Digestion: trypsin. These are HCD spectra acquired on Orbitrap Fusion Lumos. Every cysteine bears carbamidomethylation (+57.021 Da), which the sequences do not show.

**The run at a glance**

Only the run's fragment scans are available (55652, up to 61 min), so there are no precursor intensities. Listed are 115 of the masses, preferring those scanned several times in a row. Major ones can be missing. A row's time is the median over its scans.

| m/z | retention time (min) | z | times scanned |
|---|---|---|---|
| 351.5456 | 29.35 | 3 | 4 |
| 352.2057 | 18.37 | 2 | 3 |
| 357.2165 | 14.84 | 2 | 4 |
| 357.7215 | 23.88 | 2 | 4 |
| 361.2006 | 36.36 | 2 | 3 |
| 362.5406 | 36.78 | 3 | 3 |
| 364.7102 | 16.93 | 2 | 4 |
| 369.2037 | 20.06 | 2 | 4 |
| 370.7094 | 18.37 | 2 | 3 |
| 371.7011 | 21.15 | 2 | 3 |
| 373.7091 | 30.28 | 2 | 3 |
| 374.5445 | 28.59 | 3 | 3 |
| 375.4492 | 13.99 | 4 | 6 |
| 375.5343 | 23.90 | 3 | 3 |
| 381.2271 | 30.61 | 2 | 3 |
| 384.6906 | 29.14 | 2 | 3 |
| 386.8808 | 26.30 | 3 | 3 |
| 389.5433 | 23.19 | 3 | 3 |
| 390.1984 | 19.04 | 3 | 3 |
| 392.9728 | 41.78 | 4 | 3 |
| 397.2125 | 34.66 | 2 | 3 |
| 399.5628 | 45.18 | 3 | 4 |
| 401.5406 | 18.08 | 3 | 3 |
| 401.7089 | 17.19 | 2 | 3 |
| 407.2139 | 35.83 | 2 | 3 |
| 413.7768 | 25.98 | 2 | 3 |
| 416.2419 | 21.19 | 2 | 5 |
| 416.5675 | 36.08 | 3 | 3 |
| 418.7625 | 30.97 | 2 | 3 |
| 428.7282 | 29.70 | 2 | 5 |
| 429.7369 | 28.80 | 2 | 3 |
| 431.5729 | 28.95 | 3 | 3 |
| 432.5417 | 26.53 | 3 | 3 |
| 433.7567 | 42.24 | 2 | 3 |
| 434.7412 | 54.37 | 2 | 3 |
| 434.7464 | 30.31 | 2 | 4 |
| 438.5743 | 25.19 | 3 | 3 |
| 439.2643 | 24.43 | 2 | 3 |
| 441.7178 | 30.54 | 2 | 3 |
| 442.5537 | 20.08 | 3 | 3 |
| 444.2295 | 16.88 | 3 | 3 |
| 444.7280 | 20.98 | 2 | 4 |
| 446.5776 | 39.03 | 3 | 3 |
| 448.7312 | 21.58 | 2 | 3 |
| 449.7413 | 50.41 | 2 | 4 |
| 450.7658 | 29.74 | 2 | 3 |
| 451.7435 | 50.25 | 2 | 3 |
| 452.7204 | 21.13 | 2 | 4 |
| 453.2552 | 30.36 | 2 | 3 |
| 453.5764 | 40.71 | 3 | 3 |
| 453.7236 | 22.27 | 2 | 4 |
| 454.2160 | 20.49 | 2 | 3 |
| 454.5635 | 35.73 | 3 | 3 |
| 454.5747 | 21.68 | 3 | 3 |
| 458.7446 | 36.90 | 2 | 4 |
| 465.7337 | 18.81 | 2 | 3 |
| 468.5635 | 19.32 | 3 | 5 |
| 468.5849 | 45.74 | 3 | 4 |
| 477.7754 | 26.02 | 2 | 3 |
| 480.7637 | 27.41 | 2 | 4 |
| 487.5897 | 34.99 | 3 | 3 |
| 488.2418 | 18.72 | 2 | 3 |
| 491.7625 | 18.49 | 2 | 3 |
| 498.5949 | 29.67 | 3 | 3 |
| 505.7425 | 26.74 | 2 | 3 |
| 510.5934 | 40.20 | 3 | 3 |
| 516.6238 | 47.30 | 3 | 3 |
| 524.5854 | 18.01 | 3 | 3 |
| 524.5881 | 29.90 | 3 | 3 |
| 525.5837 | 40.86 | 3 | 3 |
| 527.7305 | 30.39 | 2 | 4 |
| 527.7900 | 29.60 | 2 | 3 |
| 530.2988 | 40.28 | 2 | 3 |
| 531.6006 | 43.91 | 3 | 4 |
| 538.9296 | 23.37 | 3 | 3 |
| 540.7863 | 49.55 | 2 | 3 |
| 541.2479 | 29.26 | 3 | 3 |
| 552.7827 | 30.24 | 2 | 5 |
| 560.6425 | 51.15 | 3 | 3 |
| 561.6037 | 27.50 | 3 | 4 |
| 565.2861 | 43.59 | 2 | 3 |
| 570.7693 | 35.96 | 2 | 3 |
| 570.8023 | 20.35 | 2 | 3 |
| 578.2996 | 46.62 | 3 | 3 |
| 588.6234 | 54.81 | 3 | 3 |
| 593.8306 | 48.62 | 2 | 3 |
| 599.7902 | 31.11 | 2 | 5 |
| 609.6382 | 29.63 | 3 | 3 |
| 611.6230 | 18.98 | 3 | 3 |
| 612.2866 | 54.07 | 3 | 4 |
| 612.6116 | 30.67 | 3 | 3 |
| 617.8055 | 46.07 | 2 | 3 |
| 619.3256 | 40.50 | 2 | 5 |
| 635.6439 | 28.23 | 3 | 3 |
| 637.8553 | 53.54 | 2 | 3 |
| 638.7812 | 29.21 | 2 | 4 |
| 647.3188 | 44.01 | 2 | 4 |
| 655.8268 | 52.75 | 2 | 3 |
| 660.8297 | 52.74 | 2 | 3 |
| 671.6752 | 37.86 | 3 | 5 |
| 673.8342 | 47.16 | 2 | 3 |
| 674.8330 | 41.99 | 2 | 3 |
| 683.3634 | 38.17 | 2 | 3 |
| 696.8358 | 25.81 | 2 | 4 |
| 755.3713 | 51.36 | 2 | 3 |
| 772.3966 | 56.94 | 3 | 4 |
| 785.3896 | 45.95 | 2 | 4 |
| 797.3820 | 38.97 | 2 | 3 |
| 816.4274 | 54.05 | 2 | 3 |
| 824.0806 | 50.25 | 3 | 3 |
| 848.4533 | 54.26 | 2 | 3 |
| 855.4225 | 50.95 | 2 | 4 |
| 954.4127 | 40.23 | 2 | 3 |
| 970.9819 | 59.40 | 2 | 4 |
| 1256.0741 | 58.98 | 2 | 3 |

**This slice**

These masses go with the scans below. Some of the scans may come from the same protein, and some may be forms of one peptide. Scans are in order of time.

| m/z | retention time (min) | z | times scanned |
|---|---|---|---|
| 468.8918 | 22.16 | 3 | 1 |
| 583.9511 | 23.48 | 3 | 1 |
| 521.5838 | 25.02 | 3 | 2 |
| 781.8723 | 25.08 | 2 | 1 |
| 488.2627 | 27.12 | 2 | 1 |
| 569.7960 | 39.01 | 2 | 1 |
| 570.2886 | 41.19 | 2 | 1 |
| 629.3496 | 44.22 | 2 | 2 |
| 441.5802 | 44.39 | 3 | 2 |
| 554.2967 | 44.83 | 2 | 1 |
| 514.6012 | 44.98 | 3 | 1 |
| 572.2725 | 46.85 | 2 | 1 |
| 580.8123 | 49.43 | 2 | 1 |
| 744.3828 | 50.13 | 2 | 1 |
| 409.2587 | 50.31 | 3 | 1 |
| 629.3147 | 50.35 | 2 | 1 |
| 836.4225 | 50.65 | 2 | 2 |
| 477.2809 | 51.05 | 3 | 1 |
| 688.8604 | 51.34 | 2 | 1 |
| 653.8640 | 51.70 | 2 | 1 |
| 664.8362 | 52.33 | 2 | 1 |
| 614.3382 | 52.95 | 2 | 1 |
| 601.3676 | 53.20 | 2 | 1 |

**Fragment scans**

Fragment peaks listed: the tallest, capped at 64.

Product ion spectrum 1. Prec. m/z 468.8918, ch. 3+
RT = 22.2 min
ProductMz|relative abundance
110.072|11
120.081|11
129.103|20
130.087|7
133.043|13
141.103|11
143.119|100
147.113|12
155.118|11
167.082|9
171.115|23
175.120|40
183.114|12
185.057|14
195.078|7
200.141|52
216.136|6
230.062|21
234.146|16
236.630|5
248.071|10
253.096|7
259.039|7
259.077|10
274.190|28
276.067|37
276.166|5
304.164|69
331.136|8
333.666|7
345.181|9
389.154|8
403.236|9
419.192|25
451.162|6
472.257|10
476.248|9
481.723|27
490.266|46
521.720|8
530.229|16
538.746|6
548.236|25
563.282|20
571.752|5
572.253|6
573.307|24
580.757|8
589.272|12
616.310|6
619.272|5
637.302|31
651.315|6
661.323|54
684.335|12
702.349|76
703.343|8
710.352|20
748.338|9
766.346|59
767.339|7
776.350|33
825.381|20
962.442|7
Potential peptides: {"NITNHDFSNQSK": 0.99}
Ion assignments: 200.14: a2+, 637.30: y11-NH3++, 481.72: y8++, 825.38: y7+, 129.10: y1-H2O+, 563.28: y5+, 710.35: y6+, 234.15: y2+, 530.23: y9-NH3++, 147.11: y1+, 589.27: y10++, 120.08: F immonium, 110.07: H immonium, 476.25: y4+, 345.18: y3-NH3+, 580.76: y10-NH3++, 130.09: y1-NH3+, 962.44: y8+, 538.75: y9++, 216.14: y2-H2O+
Probably co-isolated: CDLEDER, 2+, precursor 468.69. Ions: 175.12: y1+, 276.07: b2+, 304.16: y2+, 389.15: b3+, 419.19: y3+, 548.24: y4+, 661.32: y5+, 776.35: y6+

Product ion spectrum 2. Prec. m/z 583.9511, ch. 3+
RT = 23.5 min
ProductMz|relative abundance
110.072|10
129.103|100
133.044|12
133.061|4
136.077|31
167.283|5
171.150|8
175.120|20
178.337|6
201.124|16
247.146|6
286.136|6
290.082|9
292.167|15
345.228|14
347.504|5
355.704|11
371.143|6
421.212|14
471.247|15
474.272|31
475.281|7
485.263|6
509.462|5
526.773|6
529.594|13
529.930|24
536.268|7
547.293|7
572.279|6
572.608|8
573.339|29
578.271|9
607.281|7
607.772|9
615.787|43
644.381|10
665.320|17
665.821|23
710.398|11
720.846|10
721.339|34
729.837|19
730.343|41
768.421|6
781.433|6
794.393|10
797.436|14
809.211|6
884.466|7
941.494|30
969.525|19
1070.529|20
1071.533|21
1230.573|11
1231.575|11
Potential peptides: {"YKEVCEGSSHVEAVR": 0.99}
Ion assignments: 615.79: y11++, 721.34: y13-NH3++, 474.27: y4+, 136.08: Y immonium, 941.49: y9+, 573.34: y5+, 529.93: y14+++ 13C, 665.82: y12++ 13C, 1071.53: y10+ 13C, 175.12: y1+, 1070.53: y10+, 729.84: y13++, 665.32: y12++, 471.25: y9++, 292.17: b2+, 345.23: y3+, 797.44: y7+, 421.21: b3+, 529.59: y14+++, 133.04: C(cam) immonium, 355.70: y6++, 1231.58: y11+ 13C, 1230.57: y11+, 710.40: y6+, 720.85: y13-H2O++, 110.07: H immonium, 578.27: p-NH3+++, 290.08: int CE, 607.28: y11-NH3++, 884.47: y8+

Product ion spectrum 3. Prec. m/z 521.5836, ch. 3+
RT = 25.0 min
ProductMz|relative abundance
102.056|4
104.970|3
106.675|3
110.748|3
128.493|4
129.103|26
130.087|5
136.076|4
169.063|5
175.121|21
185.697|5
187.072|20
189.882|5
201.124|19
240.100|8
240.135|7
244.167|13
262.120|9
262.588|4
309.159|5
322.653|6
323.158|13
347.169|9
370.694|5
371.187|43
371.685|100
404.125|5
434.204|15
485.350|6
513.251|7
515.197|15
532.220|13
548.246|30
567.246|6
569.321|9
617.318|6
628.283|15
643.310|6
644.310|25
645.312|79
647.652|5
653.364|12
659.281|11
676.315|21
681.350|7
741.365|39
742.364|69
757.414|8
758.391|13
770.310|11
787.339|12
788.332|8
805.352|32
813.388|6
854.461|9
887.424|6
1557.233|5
Potential peptides: {"KCENIIEQNSGDR": 0.99}
Ion assignments: 645.31: b5+, 371.19: b6-NH3++, 741.37: b6-NH3+, 805.35: y7+, 548.25: y5+, 676.32: y6+, 175.12: y1+, 628.28: b5-NH3+, 434.20: y4+, 515.20: b4-NH3+, 758.39: b6+, 532.22: b4+, 323.16: b5++, 787.34: y7-H2O+, 659.28: y6-NH3+, 347.17: y3+, 788.33: y7-NH3+, 887.42: b7+, 404.13: int CEN, 370.69: b6-H2O++, 102.06: E immonium

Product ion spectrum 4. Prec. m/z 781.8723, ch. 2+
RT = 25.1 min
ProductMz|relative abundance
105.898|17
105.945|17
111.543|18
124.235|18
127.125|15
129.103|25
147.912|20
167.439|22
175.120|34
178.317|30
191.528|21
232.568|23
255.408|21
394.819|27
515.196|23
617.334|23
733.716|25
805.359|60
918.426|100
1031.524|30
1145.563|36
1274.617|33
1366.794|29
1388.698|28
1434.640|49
Potential peptides: {"KCENIIEQNSGDR": 0.99}
Ion assignments: 918.43: y8+, 805.36: y7+, 1434.64: y12+, 1145.56: y10+, 175.12: y1+, 1274.62: y11+, 1031.52: y9+, 515.20: b4-NH3+

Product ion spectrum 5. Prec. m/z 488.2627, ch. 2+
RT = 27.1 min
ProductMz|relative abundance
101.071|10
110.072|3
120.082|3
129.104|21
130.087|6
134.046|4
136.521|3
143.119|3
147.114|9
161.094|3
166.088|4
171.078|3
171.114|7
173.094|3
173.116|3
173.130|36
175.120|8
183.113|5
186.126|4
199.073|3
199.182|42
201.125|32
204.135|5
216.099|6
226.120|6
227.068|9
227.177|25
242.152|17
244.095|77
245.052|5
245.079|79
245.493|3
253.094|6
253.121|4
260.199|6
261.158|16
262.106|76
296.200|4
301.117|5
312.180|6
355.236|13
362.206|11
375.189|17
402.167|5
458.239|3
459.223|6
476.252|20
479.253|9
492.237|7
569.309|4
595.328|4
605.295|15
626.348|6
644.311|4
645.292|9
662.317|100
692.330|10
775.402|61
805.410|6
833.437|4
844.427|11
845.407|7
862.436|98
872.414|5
Potential peptides: {"ISIGENTNK": 0.99}
Ion assignments: 662.32: y6+, 862.44: y8+, 244.10: int EN, 775.40: y7+, 173.13: a2+, 201.13: b2+, 129.10: y1-H2O+, 476.25: y4+, 261.16: y2+, 605.30: y5+, 362.21: y3+, 844.43: y8-H2O+, 147.11: y1+, 479.25: p-H2O++, 645.29: y6-NH3+, 171.11: int IG, 845.41: y8-NH3+, 216.10: int NT, 459.22: y4-NH3+, 130.09: y1-NH3+, 301.12: int GEN, 402.17: int GENT, 183.11: b2-H2O+, 644.31: y6-H2O+, 296.20: b3-H2O+, 458.24: y4-H2O+, 143.12: int IG-CO

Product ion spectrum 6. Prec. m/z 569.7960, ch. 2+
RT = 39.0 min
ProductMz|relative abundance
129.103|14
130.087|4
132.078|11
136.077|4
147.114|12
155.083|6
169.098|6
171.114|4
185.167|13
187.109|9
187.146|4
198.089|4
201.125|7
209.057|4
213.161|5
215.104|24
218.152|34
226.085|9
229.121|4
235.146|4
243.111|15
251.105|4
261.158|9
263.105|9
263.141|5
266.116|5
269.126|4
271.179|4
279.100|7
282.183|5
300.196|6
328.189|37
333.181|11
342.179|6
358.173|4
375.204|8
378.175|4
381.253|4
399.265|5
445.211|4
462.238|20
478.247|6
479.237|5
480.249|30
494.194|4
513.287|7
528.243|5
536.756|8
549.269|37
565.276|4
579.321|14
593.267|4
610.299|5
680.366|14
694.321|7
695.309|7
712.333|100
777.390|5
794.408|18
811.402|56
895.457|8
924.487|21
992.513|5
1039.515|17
Potential peptides: {"VDIVYSSNNK": 0.99}
Ion assignments: 712.33: y6+, 811.40: y7+, 328.19: b3+, 549.27: y5+, 215.10: b2+, 924.49: y8+, 462.24: y4+, 1039.52: y9+, 129.10: y1-H2O+, 185.17: int IV-CO, 147.11: y1+, 261.16: y2+, 187.11: a2+, 375.20: y3+, 201.13: int DI-CO, 695.31: y6-NH3+, 694.32: y6-H2O+, 300.20: a3+, 213.16: int IV, 263.14: int VY, 251.11: int YS, 229.12: int DI, 136.08: Y immonium, 130.09: y1-NH3+, 358.17: y3-NH3+, 445.21: y4-NH3+, 235.15: int VY-CO

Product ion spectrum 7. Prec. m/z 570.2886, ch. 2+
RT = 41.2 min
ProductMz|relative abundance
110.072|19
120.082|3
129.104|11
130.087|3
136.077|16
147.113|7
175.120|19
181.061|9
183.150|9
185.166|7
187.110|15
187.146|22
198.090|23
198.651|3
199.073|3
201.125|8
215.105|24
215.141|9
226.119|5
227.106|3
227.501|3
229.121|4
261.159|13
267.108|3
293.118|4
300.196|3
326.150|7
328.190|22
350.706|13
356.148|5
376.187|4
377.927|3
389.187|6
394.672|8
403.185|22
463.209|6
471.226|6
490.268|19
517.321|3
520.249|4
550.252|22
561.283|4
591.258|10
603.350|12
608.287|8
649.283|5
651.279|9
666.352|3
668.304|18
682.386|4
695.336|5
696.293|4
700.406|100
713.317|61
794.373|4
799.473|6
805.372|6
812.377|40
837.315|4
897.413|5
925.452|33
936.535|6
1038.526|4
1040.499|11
Compared with scan 6, this peptide measures about 0.99 Da heavier. Shared peaks include scan 6's b2+, b3+, y1+ and y2+. Moved by the same mass: scan 6's y3+ to 376.19, y5+ to 550.25, y6+ to 713.32, y7+ to 812.38, y9+ to 1040.50.
Potential peptides: {"VDIVYSSN[+0.9840]NK": 0.95, "VDIVYSSNN[+0.9840]K": 0.05}
Ion assignments for the first candidate: 713.32: y6+, 812.38: y7+, 215.11: b2+, 328.19: b3+, 550.25: y5+, 136.08: Y immonium, 187.11: a2+, 261.16: y2+, 129.10: y1-H2O+, 1040.50: y9+, 147.11: y1+, 561.28: p-H2O++, 794.37: y7-H2O+, 696.29: y6-NH3+, 376.19: y3+, 300.20: a3+, 130.09: y1-NH3+

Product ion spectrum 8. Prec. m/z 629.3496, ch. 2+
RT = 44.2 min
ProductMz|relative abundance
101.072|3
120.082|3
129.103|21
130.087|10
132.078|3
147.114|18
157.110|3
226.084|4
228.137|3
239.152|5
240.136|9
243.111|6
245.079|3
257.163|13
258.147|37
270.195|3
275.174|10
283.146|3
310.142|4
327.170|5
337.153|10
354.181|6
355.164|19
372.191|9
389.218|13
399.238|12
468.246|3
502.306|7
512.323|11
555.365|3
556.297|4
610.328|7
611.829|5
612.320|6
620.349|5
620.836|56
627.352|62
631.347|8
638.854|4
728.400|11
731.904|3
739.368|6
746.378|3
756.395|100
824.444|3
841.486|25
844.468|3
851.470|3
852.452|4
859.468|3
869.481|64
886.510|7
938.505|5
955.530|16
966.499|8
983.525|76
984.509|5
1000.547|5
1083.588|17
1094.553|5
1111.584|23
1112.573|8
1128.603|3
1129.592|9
Potential peptides: {"RLEIDELNQK": 0.99}
Ion assignments: 756.40: b6+, 983.53: b8+, 869.48: b7+, 627.35: b5+, 620.84: p-NH3++, 258.15: y2-NH3+, 841.49: a7+, 1111.58: b9+, 129.10: y1-H2O+, 147.11: y1+, 1083.59: y9-H2O+, 955.53: a8+, 257.16: y2-H2O+, 389.22: y3+, 399.24: b3+, 728.40: a6+, 512.32: b4+, 275.17: y2+, 130.09: y1-NH3+, 372.19: y3-NH3+, 631.35: y5+, 966.50: b8-NH3+, 610.33: b5-NH3+, 502.31: y4+, 739.37: b6-NH3+, 243.11: int NQ, 620.35: p-H2O++, 1094.55: b9-NH3+, 852.45: b7-NH3+, 556.30: b9++, 228.14: int LN, 101.07: Q immonium, 851.47: b7-H2O+, 245.08: int DE, 270.20: b2+, 746.38: y6+

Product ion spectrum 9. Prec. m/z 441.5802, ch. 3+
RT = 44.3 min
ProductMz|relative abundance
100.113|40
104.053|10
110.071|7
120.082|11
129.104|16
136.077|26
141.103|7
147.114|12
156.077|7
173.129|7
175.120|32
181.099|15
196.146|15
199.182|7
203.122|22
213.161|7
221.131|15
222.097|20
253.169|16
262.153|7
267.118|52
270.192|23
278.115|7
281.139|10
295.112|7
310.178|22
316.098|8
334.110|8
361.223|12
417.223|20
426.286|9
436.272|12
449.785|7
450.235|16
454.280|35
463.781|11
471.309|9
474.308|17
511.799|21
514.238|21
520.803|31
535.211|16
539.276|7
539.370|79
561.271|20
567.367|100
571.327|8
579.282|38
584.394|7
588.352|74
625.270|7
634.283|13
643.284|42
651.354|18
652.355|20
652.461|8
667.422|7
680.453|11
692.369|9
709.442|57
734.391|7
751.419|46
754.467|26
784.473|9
Potential peptides: {"IRPSLIEGM[+15.9949]YK": 0.99}
Ion assignments: 567.37: b5+, 539.37: a5+, 643.28: y5+, 579.28: y5-CH4SO+, 454.28: b4+, 175.12: b3-H2O++, 136.08: Y immonium, 270.19: b2+, 310.18: y2+, 514.24: y4+, 450.24: y4-CH4SO+, 129.10: y1-H2O+, 253.17: b2-NH3+, 147.11: y1+, 436.27: b4-H2O+, 680.45: b6+, 104.05: M immonium, 692.37: y6-CH4SO+, 426.29: a4+, 652.46: a6+, 316.10: int EGM[+15.9949]-H2O, 334.11: int EGM[+15.9949], 625.27: y5-H2O+

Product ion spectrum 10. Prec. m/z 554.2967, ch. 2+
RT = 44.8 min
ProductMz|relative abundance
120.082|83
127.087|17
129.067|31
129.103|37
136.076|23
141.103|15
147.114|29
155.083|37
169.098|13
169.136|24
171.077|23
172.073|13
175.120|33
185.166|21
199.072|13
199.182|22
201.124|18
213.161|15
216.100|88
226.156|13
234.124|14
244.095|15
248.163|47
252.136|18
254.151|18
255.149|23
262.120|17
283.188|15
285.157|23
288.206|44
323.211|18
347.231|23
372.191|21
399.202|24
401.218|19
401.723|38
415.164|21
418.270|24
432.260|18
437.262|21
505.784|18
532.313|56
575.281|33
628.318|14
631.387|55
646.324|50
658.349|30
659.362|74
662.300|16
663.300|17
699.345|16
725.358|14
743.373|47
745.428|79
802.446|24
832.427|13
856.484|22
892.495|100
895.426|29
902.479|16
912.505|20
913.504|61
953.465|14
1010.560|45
Potential peptides: {"TNFNVNAVTK": 0.99}
Ion assignments: 892.50: y8+, 216.10: b2+, 120.08: F immonium, 745.43: y7+, 532.31: y5+, 631.39: y6+, 248.16: y2+, 129.10: y1-H2O+, 147.11: y1+, 418.27: y4+, 399.20: int NVNA, 347.23: y3+, 285.16: int VNA, 199.07: b2-NH3+

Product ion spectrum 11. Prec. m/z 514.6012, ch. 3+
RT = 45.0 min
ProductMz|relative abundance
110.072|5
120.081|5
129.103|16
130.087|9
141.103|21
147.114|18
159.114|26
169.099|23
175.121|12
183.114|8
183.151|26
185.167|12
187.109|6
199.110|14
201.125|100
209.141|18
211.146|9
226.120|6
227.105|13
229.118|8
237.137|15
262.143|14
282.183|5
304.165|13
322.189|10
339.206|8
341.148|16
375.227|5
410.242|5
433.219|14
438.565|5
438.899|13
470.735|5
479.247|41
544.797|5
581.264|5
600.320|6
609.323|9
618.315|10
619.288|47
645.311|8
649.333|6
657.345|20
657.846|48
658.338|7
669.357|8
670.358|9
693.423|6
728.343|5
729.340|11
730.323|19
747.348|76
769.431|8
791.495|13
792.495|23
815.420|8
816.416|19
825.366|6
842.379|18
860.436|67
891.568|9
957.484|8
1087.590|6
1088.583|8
Potential peptides: {"DLPENINKNEIDK": 0.99}
Ion assignments: 201.13: a2+, 657.35: y11++, 147.11: y1+, 129.10: y1-H2O+, 341.15: int PEN, 262.14: y2+, 618.32: y5+, 130.09: y1-NH3+, 229.12: b2+, 1087.59: y9+, 438.57: y11+++, 375.23: y3+
Probably co-isolated: APIQWEER, 2+, precursor 514.77. Ions: 169.10: b2+, 175.12: y1+, 282.18: b3+, 304.17: y2+, 410.24: b4+, 619.29: y4+, 747.35: y5+, 860.44: y6+, 957.48: y7+

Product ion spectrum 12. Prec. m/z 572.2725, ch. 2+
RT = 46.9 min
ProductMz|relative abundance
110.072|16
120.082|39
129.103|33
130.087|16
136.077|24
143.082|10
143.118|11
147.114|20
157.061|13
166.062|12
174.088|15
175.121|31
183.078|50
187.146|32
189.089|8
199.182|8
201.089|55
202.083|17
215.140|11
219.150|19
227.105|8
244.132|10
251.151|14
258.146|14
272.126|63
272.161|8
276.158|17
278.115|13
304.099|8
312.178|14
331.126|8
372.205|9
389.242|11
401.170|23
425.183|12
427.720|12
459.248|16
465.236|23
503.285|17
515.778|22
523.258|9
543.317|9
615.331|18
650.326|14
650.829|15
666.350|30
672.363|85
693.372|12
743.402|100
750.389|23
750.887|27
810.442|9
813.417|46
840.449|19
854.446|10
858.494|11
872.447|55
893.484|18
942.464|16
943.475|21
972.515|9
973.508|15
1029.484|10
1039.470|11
Potential peptides: {"NSEFYNIEK": 0.99}
Ion assignments: 813.42: y6+, 120.08: F immonium, 129.10: y1-H2O+, 666.35: y5+, 136.08: Y immonium, 147.11: y1+, 503.29: y4+, 276.16: y2+, 202.08: b2+, 942.46: y7+, 130.09: y1-NH3+, 174.09: a2+, 258.15: y2-H2O+, 425.18: int FYN, 389.24: y3+, 331.13: b3+

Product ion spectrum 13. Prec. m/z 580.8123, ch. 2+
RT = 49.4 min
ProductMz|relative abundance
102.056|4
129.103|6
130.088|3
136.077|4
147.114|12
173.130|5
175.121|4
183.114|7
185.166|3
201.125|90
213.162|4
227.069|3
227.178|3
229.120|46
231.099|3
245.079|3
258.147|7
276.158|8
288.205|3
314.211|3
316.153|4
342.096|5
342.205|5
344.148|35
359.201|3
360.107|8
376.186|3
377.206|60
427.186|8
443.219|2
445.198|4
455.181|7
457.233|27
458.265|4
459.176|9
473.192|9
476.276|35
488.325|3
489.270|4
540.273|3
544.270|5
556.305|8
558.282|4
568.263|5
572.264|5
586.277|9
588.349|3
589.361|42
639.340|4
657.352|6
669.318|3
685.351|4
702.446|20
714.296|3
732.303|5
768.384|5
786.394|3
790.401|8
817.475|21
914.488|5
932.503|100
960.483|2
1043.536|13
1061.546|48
Potential peptides: {"VEDDILVTEK": 0.99}
Ion assignments: 932.50: y8+, 201.13: a2+, 377.21: y3+, 1061.55: y9+, 229.12: b2+, 589.36: y5+, 476.28: y4+, 344.15: b3+, 457.23: int DDIL, 817.48: y7+, 702.45: y6+, 1043.54: y9-H2O+, 147.11: y1+, 473.19: int EDDI, 459.18: b4+, 276.16: y2+, 360.11: int EDD, 258.15: y2-H2O+, 129.10: y1-H2O+, 657.35: a6+, 342.21: int DIL, 342.10: int EDD-H2O, 914.49: y8-H2O+, 544.27: a5+, 572.26: b5+, 316.15: a3+, 685.35: b6+, 213.16: int LV, 458.27: y4-H2O+, 102.06: E immonium, 227.18: int IL, 130.09: y1-NH3+, 231.10: int TE, 314.21: int LVT, 227.07: int ED-H2O, 245.08: int ED, 185.17: int LV-CO

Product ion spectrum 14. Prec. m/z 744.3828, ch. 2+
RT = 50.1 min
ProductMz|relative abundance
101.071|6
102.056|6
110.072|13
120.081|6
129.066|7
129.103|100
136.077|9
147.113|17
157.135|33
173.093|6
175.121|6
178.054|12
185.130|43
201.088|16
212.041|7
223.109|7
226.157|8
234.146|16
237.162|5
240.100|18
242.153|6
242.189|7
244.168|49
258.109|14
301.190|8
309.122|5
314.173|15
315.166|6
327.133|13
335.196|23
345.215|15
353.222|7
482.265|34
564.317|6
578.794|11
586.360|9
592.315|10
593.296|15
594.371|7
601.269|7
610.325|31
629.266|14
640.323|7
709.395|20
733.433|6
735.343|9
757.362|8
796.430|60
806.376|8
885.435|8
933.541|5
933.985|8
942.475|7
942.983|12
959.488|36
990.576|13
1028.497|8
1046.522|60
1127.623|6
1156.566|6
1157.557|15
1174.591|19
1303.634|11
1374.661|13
Potential peptides: {"IAEQSYSVQFTSK": 0.99}
Ion assignments: 129.10: y1-H2O+, 796.43: y7+, 1046.52: y9+, 185.13: b2+, 959.49: y8+, 482.27: y4+, 157.14: a2+, 610.33: y5+, 335.20: y3+, 709.40: y6+, 1174.59: y10+, 240.10: int EQ-H2O, 147.11: y1+, 234.15: y2+, 201.09: int AE, 593.30: y5-NH3+, 314.17: b3+, 1157.56: y10-NH3+, 258.11: int EQ, 1374.66: y12+, 578.79: y10-H2O++, 1303.63: y11+, 592.32: y5-H2O+, 136.08: Y immonium, 1028.50: y9-H2O+, 942.48: y8-NH3+, 315.17: int SVQ, 120.08: F immonium, 1156.57: y10-H2O+, 102.06: E immonium, 173.09: int AE-CO, 101.07: Q immonium

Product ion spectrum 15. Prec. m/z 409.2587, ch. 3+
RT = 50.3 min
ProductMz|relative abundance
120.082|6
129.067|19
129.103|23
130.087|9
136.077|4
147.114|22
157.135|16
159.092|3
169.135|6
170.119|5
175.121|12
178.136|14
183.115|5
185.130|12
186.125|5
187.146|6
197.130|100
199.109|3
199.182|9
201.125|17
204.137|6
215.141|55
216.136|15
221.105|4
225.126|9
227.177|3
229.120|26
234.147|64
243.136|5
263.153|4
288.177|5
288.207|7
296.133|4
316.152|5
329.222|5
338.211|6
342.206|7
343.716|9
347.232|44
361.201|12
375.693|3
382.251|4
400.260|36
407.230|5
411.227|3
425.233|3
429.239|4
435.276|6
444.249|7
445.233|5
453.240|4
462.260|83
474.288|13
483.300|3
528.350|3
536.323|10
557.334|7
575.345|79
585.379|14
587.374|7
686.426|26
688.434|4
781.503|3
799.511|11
Potential peptides: {"EIALLTGKPVGK": 0.99}
Ion assignments: 215.14: a2+, 400.26: y4+, 686.43: y7+, 129.10: y1-H2O+, 147.11: y1+, 585.38: y6+, 799.51: y8+, 225.13: b2-H2O+, 130.09: y1-NH3+, 343.72: y7++, 204.14: y2+, 186.13: y2-H2O+, 243.14: b2+, 382.25: y4-H2O+, 528.35: y5+, 781.50: y8-H2O+

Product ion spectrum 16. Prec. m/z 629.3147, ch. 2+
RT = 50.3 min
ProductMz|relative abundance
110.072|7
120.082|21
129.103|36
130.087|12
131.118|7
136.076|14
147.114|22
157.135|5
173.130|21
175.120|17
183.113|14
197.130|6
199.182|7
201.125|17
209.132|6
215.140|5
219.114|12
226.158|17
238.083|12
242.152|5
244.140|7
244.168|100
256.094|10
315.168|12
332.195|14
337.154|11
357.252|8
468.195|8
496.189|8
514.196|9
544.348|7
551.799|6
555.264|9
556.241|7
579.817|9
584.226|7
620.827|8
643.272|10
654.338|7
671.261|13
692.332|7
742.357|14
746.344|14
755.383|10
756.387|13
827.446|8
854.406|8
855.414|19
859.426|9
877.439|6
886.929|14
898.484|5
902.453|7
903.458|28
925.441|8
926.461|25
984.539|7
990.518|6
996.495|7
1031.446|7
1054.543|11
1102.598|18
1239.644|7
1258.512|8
Potential peptides: {"FAIAYTEENAK picked at isotope +1": 0.90}
Ion assignments: 129.10: y1-H2O+, 147.11: y1+, 120.08: F immonium, 855.41: y7+ 13C, 201.13: y2-NH3+, 332.20: b3+, 136.08: Y immonium, 130.09: y1-NH3+, 219.11: b2+, 315.17: y3-NH3+, 925.44: b8+, 854.41: y7+

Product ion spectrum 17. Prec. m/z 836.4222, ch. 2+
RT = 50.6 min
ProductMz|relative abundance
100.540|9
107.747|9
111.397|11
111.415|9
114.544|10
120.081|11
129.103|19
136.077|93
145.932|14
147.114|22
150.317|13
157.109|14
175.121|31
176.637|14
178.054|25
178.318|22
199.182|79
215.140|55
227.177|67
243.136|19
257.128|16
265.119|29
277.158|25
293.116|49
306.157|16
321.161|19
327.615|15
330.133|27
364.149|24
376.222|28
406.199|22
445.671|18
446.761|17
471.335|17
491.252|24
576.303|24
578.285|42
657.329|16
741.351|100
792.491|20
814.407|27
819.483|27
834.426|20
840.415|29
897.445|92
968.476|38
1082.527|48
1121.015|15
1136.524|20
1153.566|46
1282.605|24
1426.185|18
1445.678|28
Potential peptides: {"ILYEANAGVYSDTQK": 0.99}
Ion assignments: 741.35: y6+, 136.08: Y immonium, 897.45: y8+, 199.18: a2+, 227.18: b2+, 293.12: int YE, 1082.53: y10+, 1153.57: y11+, 578.29: y5+, 968.48: y9+, 265.12: int YE-CO, 840.42: y7+, 376.22: y3+, 1445.68: y13+, 814.41: b8-H2O+, 277.16: int LY, 491.25: y4+, 1282.61: y12+, 406.20: int LYE, 147.11: y1+, 1136.52: y11-NH3+, 129.10: y1-H2O+, 257.13: int ANA

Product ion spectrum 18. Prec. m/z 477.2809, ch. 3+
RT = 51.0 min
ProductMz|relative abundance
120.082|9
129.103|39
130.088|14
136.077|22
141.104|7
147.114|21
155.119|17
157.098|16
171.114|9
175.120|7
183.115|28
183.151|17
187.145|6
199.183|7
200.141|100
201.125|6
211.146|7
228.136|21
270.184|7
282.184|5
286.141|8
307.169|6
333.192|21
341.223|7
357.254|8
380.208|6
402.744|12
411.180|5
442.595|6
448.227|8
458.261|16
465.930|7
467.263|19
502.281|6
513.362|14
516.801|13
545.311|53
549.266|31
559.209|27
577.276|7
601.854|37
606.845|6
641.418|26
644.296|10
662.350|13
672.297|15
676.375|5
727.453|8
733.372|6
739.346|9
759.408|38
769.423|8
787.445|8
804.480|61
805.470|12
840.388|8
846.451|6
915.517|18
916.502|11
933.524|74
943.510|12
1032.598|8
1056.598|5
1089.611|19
Potential peptides: {"NLLGVEYQRPIK": 0.99}
Ion assignments: 200.14: a2+, 933.52: y7+, 804.48: y6+, 545.31: y9++, 129.10: y1-H2O+, 601.85: y10++, 641.42: y5+, 136.08: Y immonium, 147.11: y1+, 228.14: b2+, 467.26: y7++, 1089.61: y9+, 915.52: y7-H2O+, 183.15: int PI-CO, 157.10: int GV, 458.26: y7-H2O++, 130.09: y1-NH3+, 513.36: y4+, 516.80: y8++, 402.74: y6++, 916.50: y7-NH3+, 171.11: int LG, 286.14: int GVE, 787.45: y6-NH3+, 357.25: y3+, 1032.60: y8+, 577.28: int EYQR, 211.15: int PI, 341.22: b3+, 270.18: int LGV
Probably co-isolated: HGFCGIPITDTGR, 3+, precursor 477.57. Ions: 175.12: y1+, 333.19: y3+, 549.27: y5+, 662.35: y6+, 672.30: b6+, 759.41: y7+

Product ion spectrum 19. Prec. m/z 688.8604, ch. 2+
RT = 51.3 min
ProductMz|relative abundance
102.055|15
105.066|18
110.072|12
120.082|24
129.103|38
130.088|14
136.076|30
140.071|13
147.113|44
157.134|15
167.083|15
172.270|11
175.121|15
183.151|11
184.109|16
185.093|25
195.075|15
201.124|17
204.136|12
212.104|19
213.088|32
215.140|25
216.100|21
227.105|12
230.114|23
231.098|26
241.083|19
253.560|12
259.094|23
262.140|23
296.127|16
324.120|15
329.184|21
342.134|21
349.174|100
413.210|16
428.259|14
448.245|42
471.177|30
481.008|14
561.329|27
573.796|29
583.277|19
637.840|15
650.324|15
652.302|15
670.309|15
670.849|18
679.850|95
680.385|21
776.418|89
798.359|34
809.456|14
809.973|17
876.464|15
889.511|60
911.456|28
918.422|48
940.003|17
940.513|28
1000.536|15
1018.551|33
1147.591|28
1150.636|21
Potential peptides: {"QTEELSQIVSDK": 0.90}
Ion assignments: 349.17: y3+, 679.85: p-H2O++, 776.42: y7+, 889.51: y8+, 147.11: y1+, 448.25: y4+, 129.10: y1-H2O+, 798.36: b7-H2O+, 1018.55: y9+, 213.09: b2-NH3+, 471.18: b4-NH3+, 1147.59: y10+, 911.46: b8-H2O+, 561.33: y5+, 231.10: int TE, 230.11: b2+, 259.09: int EE, 262.14: y2+, 329.18: int LSQ, 342.13: b3-NH3+, 216.10: int SQ, 583.28: b5-H2O+, 241.08: int EE-H2O, 212.10: b2-H2O+, 201.12: int LS, 1000.54: y9-H2O+, 102.06: E immonium, 670.31: b6-H2O+, 130.09: y1-NH3+

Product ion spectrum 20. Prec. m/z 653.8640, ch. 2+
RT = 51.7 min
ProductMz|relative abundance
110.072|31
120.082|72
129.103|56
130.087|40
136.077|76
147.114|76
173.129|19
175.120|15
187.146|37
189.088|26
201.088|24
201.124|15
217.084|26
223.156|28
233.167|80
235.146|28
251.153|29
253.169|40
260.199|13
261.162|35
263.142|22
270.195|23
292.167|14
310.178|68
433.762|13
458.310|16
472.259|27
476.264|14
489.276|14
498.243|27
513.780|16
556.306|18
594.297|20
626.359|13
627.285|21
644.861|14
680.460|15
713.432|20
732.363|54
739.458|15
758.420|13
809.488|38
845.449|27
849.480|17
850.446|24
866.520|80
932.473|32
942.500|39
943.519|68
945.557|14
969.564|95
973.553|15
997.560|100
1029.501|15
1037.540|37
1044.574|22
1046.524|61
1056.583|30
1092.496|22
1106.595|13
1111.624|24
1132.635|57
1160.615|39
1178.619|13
Compared with scan 9, the neutral mass is about 16.01 Da lighter. The peaks in common include that scan's b2+, b6+, y1+ and y2+. Moved by the same mass: scan 9's y4+ to 498.24, y5+ to 627.29.
Potential peptides: {"IRPSLIEGMYK": 0.90}
Ion assignments: 997.56: b9+, 969.56: a9+, 866.52: b8+, 147.11: y1+, 136.08: Y immonium, 310.18: y2+, 1132.64: a10+, 129.10: y1-H2O+, 253.17: b2-NH3+, 130.09: y1-NH3+, 1160.62: b10+, 809.49: b7+, 1037.54: y9+, 498.24: y4+, 270.20: b2+, 627.29: y5+, 849.48: b8-NH3+, 680.46: b6+, 644.86: p-H2O++, 292.17: y2-H2O+, 433.76: b8++

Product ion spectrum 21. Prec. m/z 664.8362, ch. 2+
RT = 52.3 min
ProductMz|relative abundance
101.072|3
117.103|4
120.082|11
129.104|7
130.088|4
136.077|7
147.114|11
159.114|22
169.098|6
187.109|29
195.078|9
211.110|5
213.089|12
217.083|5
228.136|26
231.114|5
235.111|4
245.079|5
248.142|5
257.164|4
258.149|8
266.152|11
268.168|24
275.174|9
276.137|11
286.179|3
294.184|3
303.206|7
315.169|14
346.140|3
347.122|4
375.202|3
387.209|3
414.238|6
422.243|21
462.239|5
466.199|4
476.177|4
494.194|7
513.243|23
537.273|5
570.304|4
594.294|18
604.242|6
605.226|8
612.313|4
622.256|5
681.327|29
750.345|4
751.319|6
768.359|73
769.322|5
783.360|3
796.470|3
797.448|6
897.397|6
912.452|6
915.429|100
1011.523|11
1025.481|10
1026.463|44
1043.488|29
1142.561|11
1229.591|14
Potential peptides: {"VSVQFSSGDFQK": 0.99}
Ion assignments: 915.43: y8+, 768.36: y7+, 1026.46: y9-NH3+, 681.33: y6+, 1043.49: y9+, 187.11: b2+, 228.14: int VQ, 268.17: b3-H2O+, 513.24: y9-H2O++, 159.11: a2+, 422.24: y3+, 594.29: y5+, 1229.59: y11+, 315.17: int SVQ, 1142.56: y10+, 276.14: int QF, 120.08: F immonium, 147.11: y1+, 1025.48: y9-H2O+, 275.17: y2+, 258.15: y2-NH3+, 129.10: y1-H2O+, 169.10: b2-H2O+, 414.24: b4+, 248.14: int QF-CO, 537.27: y4+, 462.24: int SVQF, 750.35: y7-H2O+, 130.09: y1-NH3+, 257.16: y2-H2O+, 347.12: int SSGD, 235.11: int FS, 101.07: Q immonium, 286.18: b3+

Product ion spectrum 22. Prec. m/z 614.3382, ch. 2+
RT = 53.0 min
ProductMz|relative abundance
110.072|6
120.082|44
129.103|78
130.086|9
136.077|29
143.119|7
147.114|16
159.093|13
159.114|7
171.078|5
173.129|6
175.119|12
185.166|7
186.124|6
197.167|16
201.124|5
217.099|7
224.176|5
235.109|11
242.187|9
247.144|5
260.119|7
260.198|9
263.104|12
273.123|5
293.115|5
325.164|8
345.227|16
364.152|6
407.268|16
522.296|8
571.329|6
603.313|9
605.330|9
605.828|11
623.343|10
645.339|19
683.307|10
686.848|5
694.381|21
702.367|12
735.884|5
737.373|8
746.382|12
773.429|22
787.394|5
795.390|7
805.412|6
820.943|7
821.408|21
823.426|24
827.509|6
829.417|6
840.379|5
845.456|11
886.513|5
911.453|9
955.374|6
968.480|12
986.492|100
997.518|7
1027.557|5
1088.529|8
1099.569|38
Potential peptides: {"KIYEATDFLK": 0.99}
Ion assignments: 986.49: y8+, 129.10: y1-H2O+, 120.08: F immonium, 1099.57: y9+, 136.08: Y immonium, 823.43: y7+, 694.38: y6+, 821.41: b7+, 407.27: y3+, 147.11: y1+, 263.10: int DF, 968.48: b8+, 605.83: p-NH3++, 235.11: int DF-CO, 623.34: y5+, 260.20: y2+, 242.19: b2+, 605.33: b5+, 130.09: y1-NH3+, 522.30: y4+, 364.15: int YEA, 805.41: y7-H2O+, 224.18: b2-H2O+, 293.12: int YE

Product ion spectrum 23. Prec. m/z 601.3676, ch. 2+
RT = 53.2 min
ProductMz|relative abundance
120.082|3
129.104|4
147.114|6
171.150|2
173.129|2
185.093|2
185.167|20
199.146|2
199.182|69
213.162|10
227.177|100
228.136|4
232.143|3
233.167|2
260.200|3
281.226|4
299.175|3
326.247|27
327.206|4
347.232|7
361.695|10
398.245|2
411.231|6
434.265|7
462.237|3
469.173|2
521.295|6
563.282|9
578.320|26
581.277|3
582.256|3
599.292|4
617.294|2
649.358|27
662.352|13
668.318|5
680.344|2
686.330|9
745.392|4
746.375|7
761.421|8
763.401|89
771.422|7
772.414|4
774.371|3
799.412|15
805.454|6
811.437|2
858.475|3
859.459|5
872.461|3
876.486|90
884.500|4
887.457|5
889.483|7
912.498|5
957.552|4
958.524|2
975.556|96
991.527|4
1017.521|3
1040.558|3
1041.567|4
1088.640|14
Potential peptides: {"ILVINAGSSSIK": 0.99}
Ion assignments: 227.18: b2+, 975.56: y10+, 876.49: y9+, 763.40: y8+, 199.18: a2+, 649.36: y7+, 326.25: b3+, 578.32: y6+, 185.17: int LV-CO, 1088.64: y11+, 213.16: int LV, 434.27: y4+, 347.23: y3+, 746.38: y8-NH3+, 147.11: y1+, 521.30: y5+, 859.46: y9-NH3+, 327.21: int VIN, 129.10: y1-H2O+, 745.39: y8-H2O+, 228.14: int IN, 957.55: y10-H2O+, 858.48: y9-H2O+, 260.20: y2+, 299.18: int INA, 958.52: y10-NH3+, 398.25: int VINA
Probably co-isolated: NRPSSGSLIQVVTTEGR, 3+, precursor 601.00. Ions: 232.14: y2+, 462.24: y4+, 563.28: y5+, 599.29: b6+, 662.35: y6+, 686.33: b7+, 761.42: y7+, 799.41: b8+, 889.48: y8+, 912.50: b9+, 1040.56: b10+

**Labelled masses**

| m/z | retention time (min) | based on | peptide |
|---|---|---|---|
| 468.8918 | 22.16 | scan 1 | NITNHDFSNQSK |
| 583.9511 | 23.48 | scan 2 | YKEVCEGSSHVEAVR |
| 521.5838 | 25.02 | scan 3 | KCENIIEQNSGDR |
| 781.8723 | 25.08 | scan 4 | KCENIIEQNSGDR |
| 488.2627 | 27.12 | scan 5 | ISIGENTNK |
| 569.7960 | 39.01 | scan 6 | VDIVYSSNNK |
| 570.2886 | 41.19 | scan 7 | VDIVYSSN[+0.9840]NK (site uncertain) |
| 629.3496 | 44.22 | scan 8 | RLEIDELNQK |
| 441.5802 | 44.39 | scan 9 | IRPSLIEGM[+15.9949]YK |
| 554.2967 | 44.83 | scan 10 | TNFNVNAVTK |
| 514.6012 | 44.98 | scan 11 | DLPENINKNEIDK |
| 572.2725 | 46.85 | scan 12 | NSEFYNIEK |
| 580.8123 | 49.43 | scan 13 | VEDDILVTEK |
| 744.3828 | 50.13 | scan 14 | IAEQSYSVQFTSK |
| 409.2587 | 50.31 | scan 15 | EIALLTGKPVGK |
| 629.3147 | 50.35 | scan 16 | FAIAYTEENAK picked at isotope +1 |
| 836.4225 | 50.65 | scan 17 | ILYEANAGVYSDTQK |
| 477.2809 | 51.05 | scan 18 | NLLGVEYQRPIK |
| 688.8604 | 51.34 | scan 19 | QTEELSQIVSDK |
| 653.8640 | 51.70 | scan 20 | IRPSLIEGMYK |
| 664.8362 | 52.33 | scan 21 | VSVQFSSGDFQK |
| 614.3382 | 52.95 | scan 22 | KIYEATDFLK |
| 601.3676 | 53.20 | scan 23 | ILVINAGSSSIK |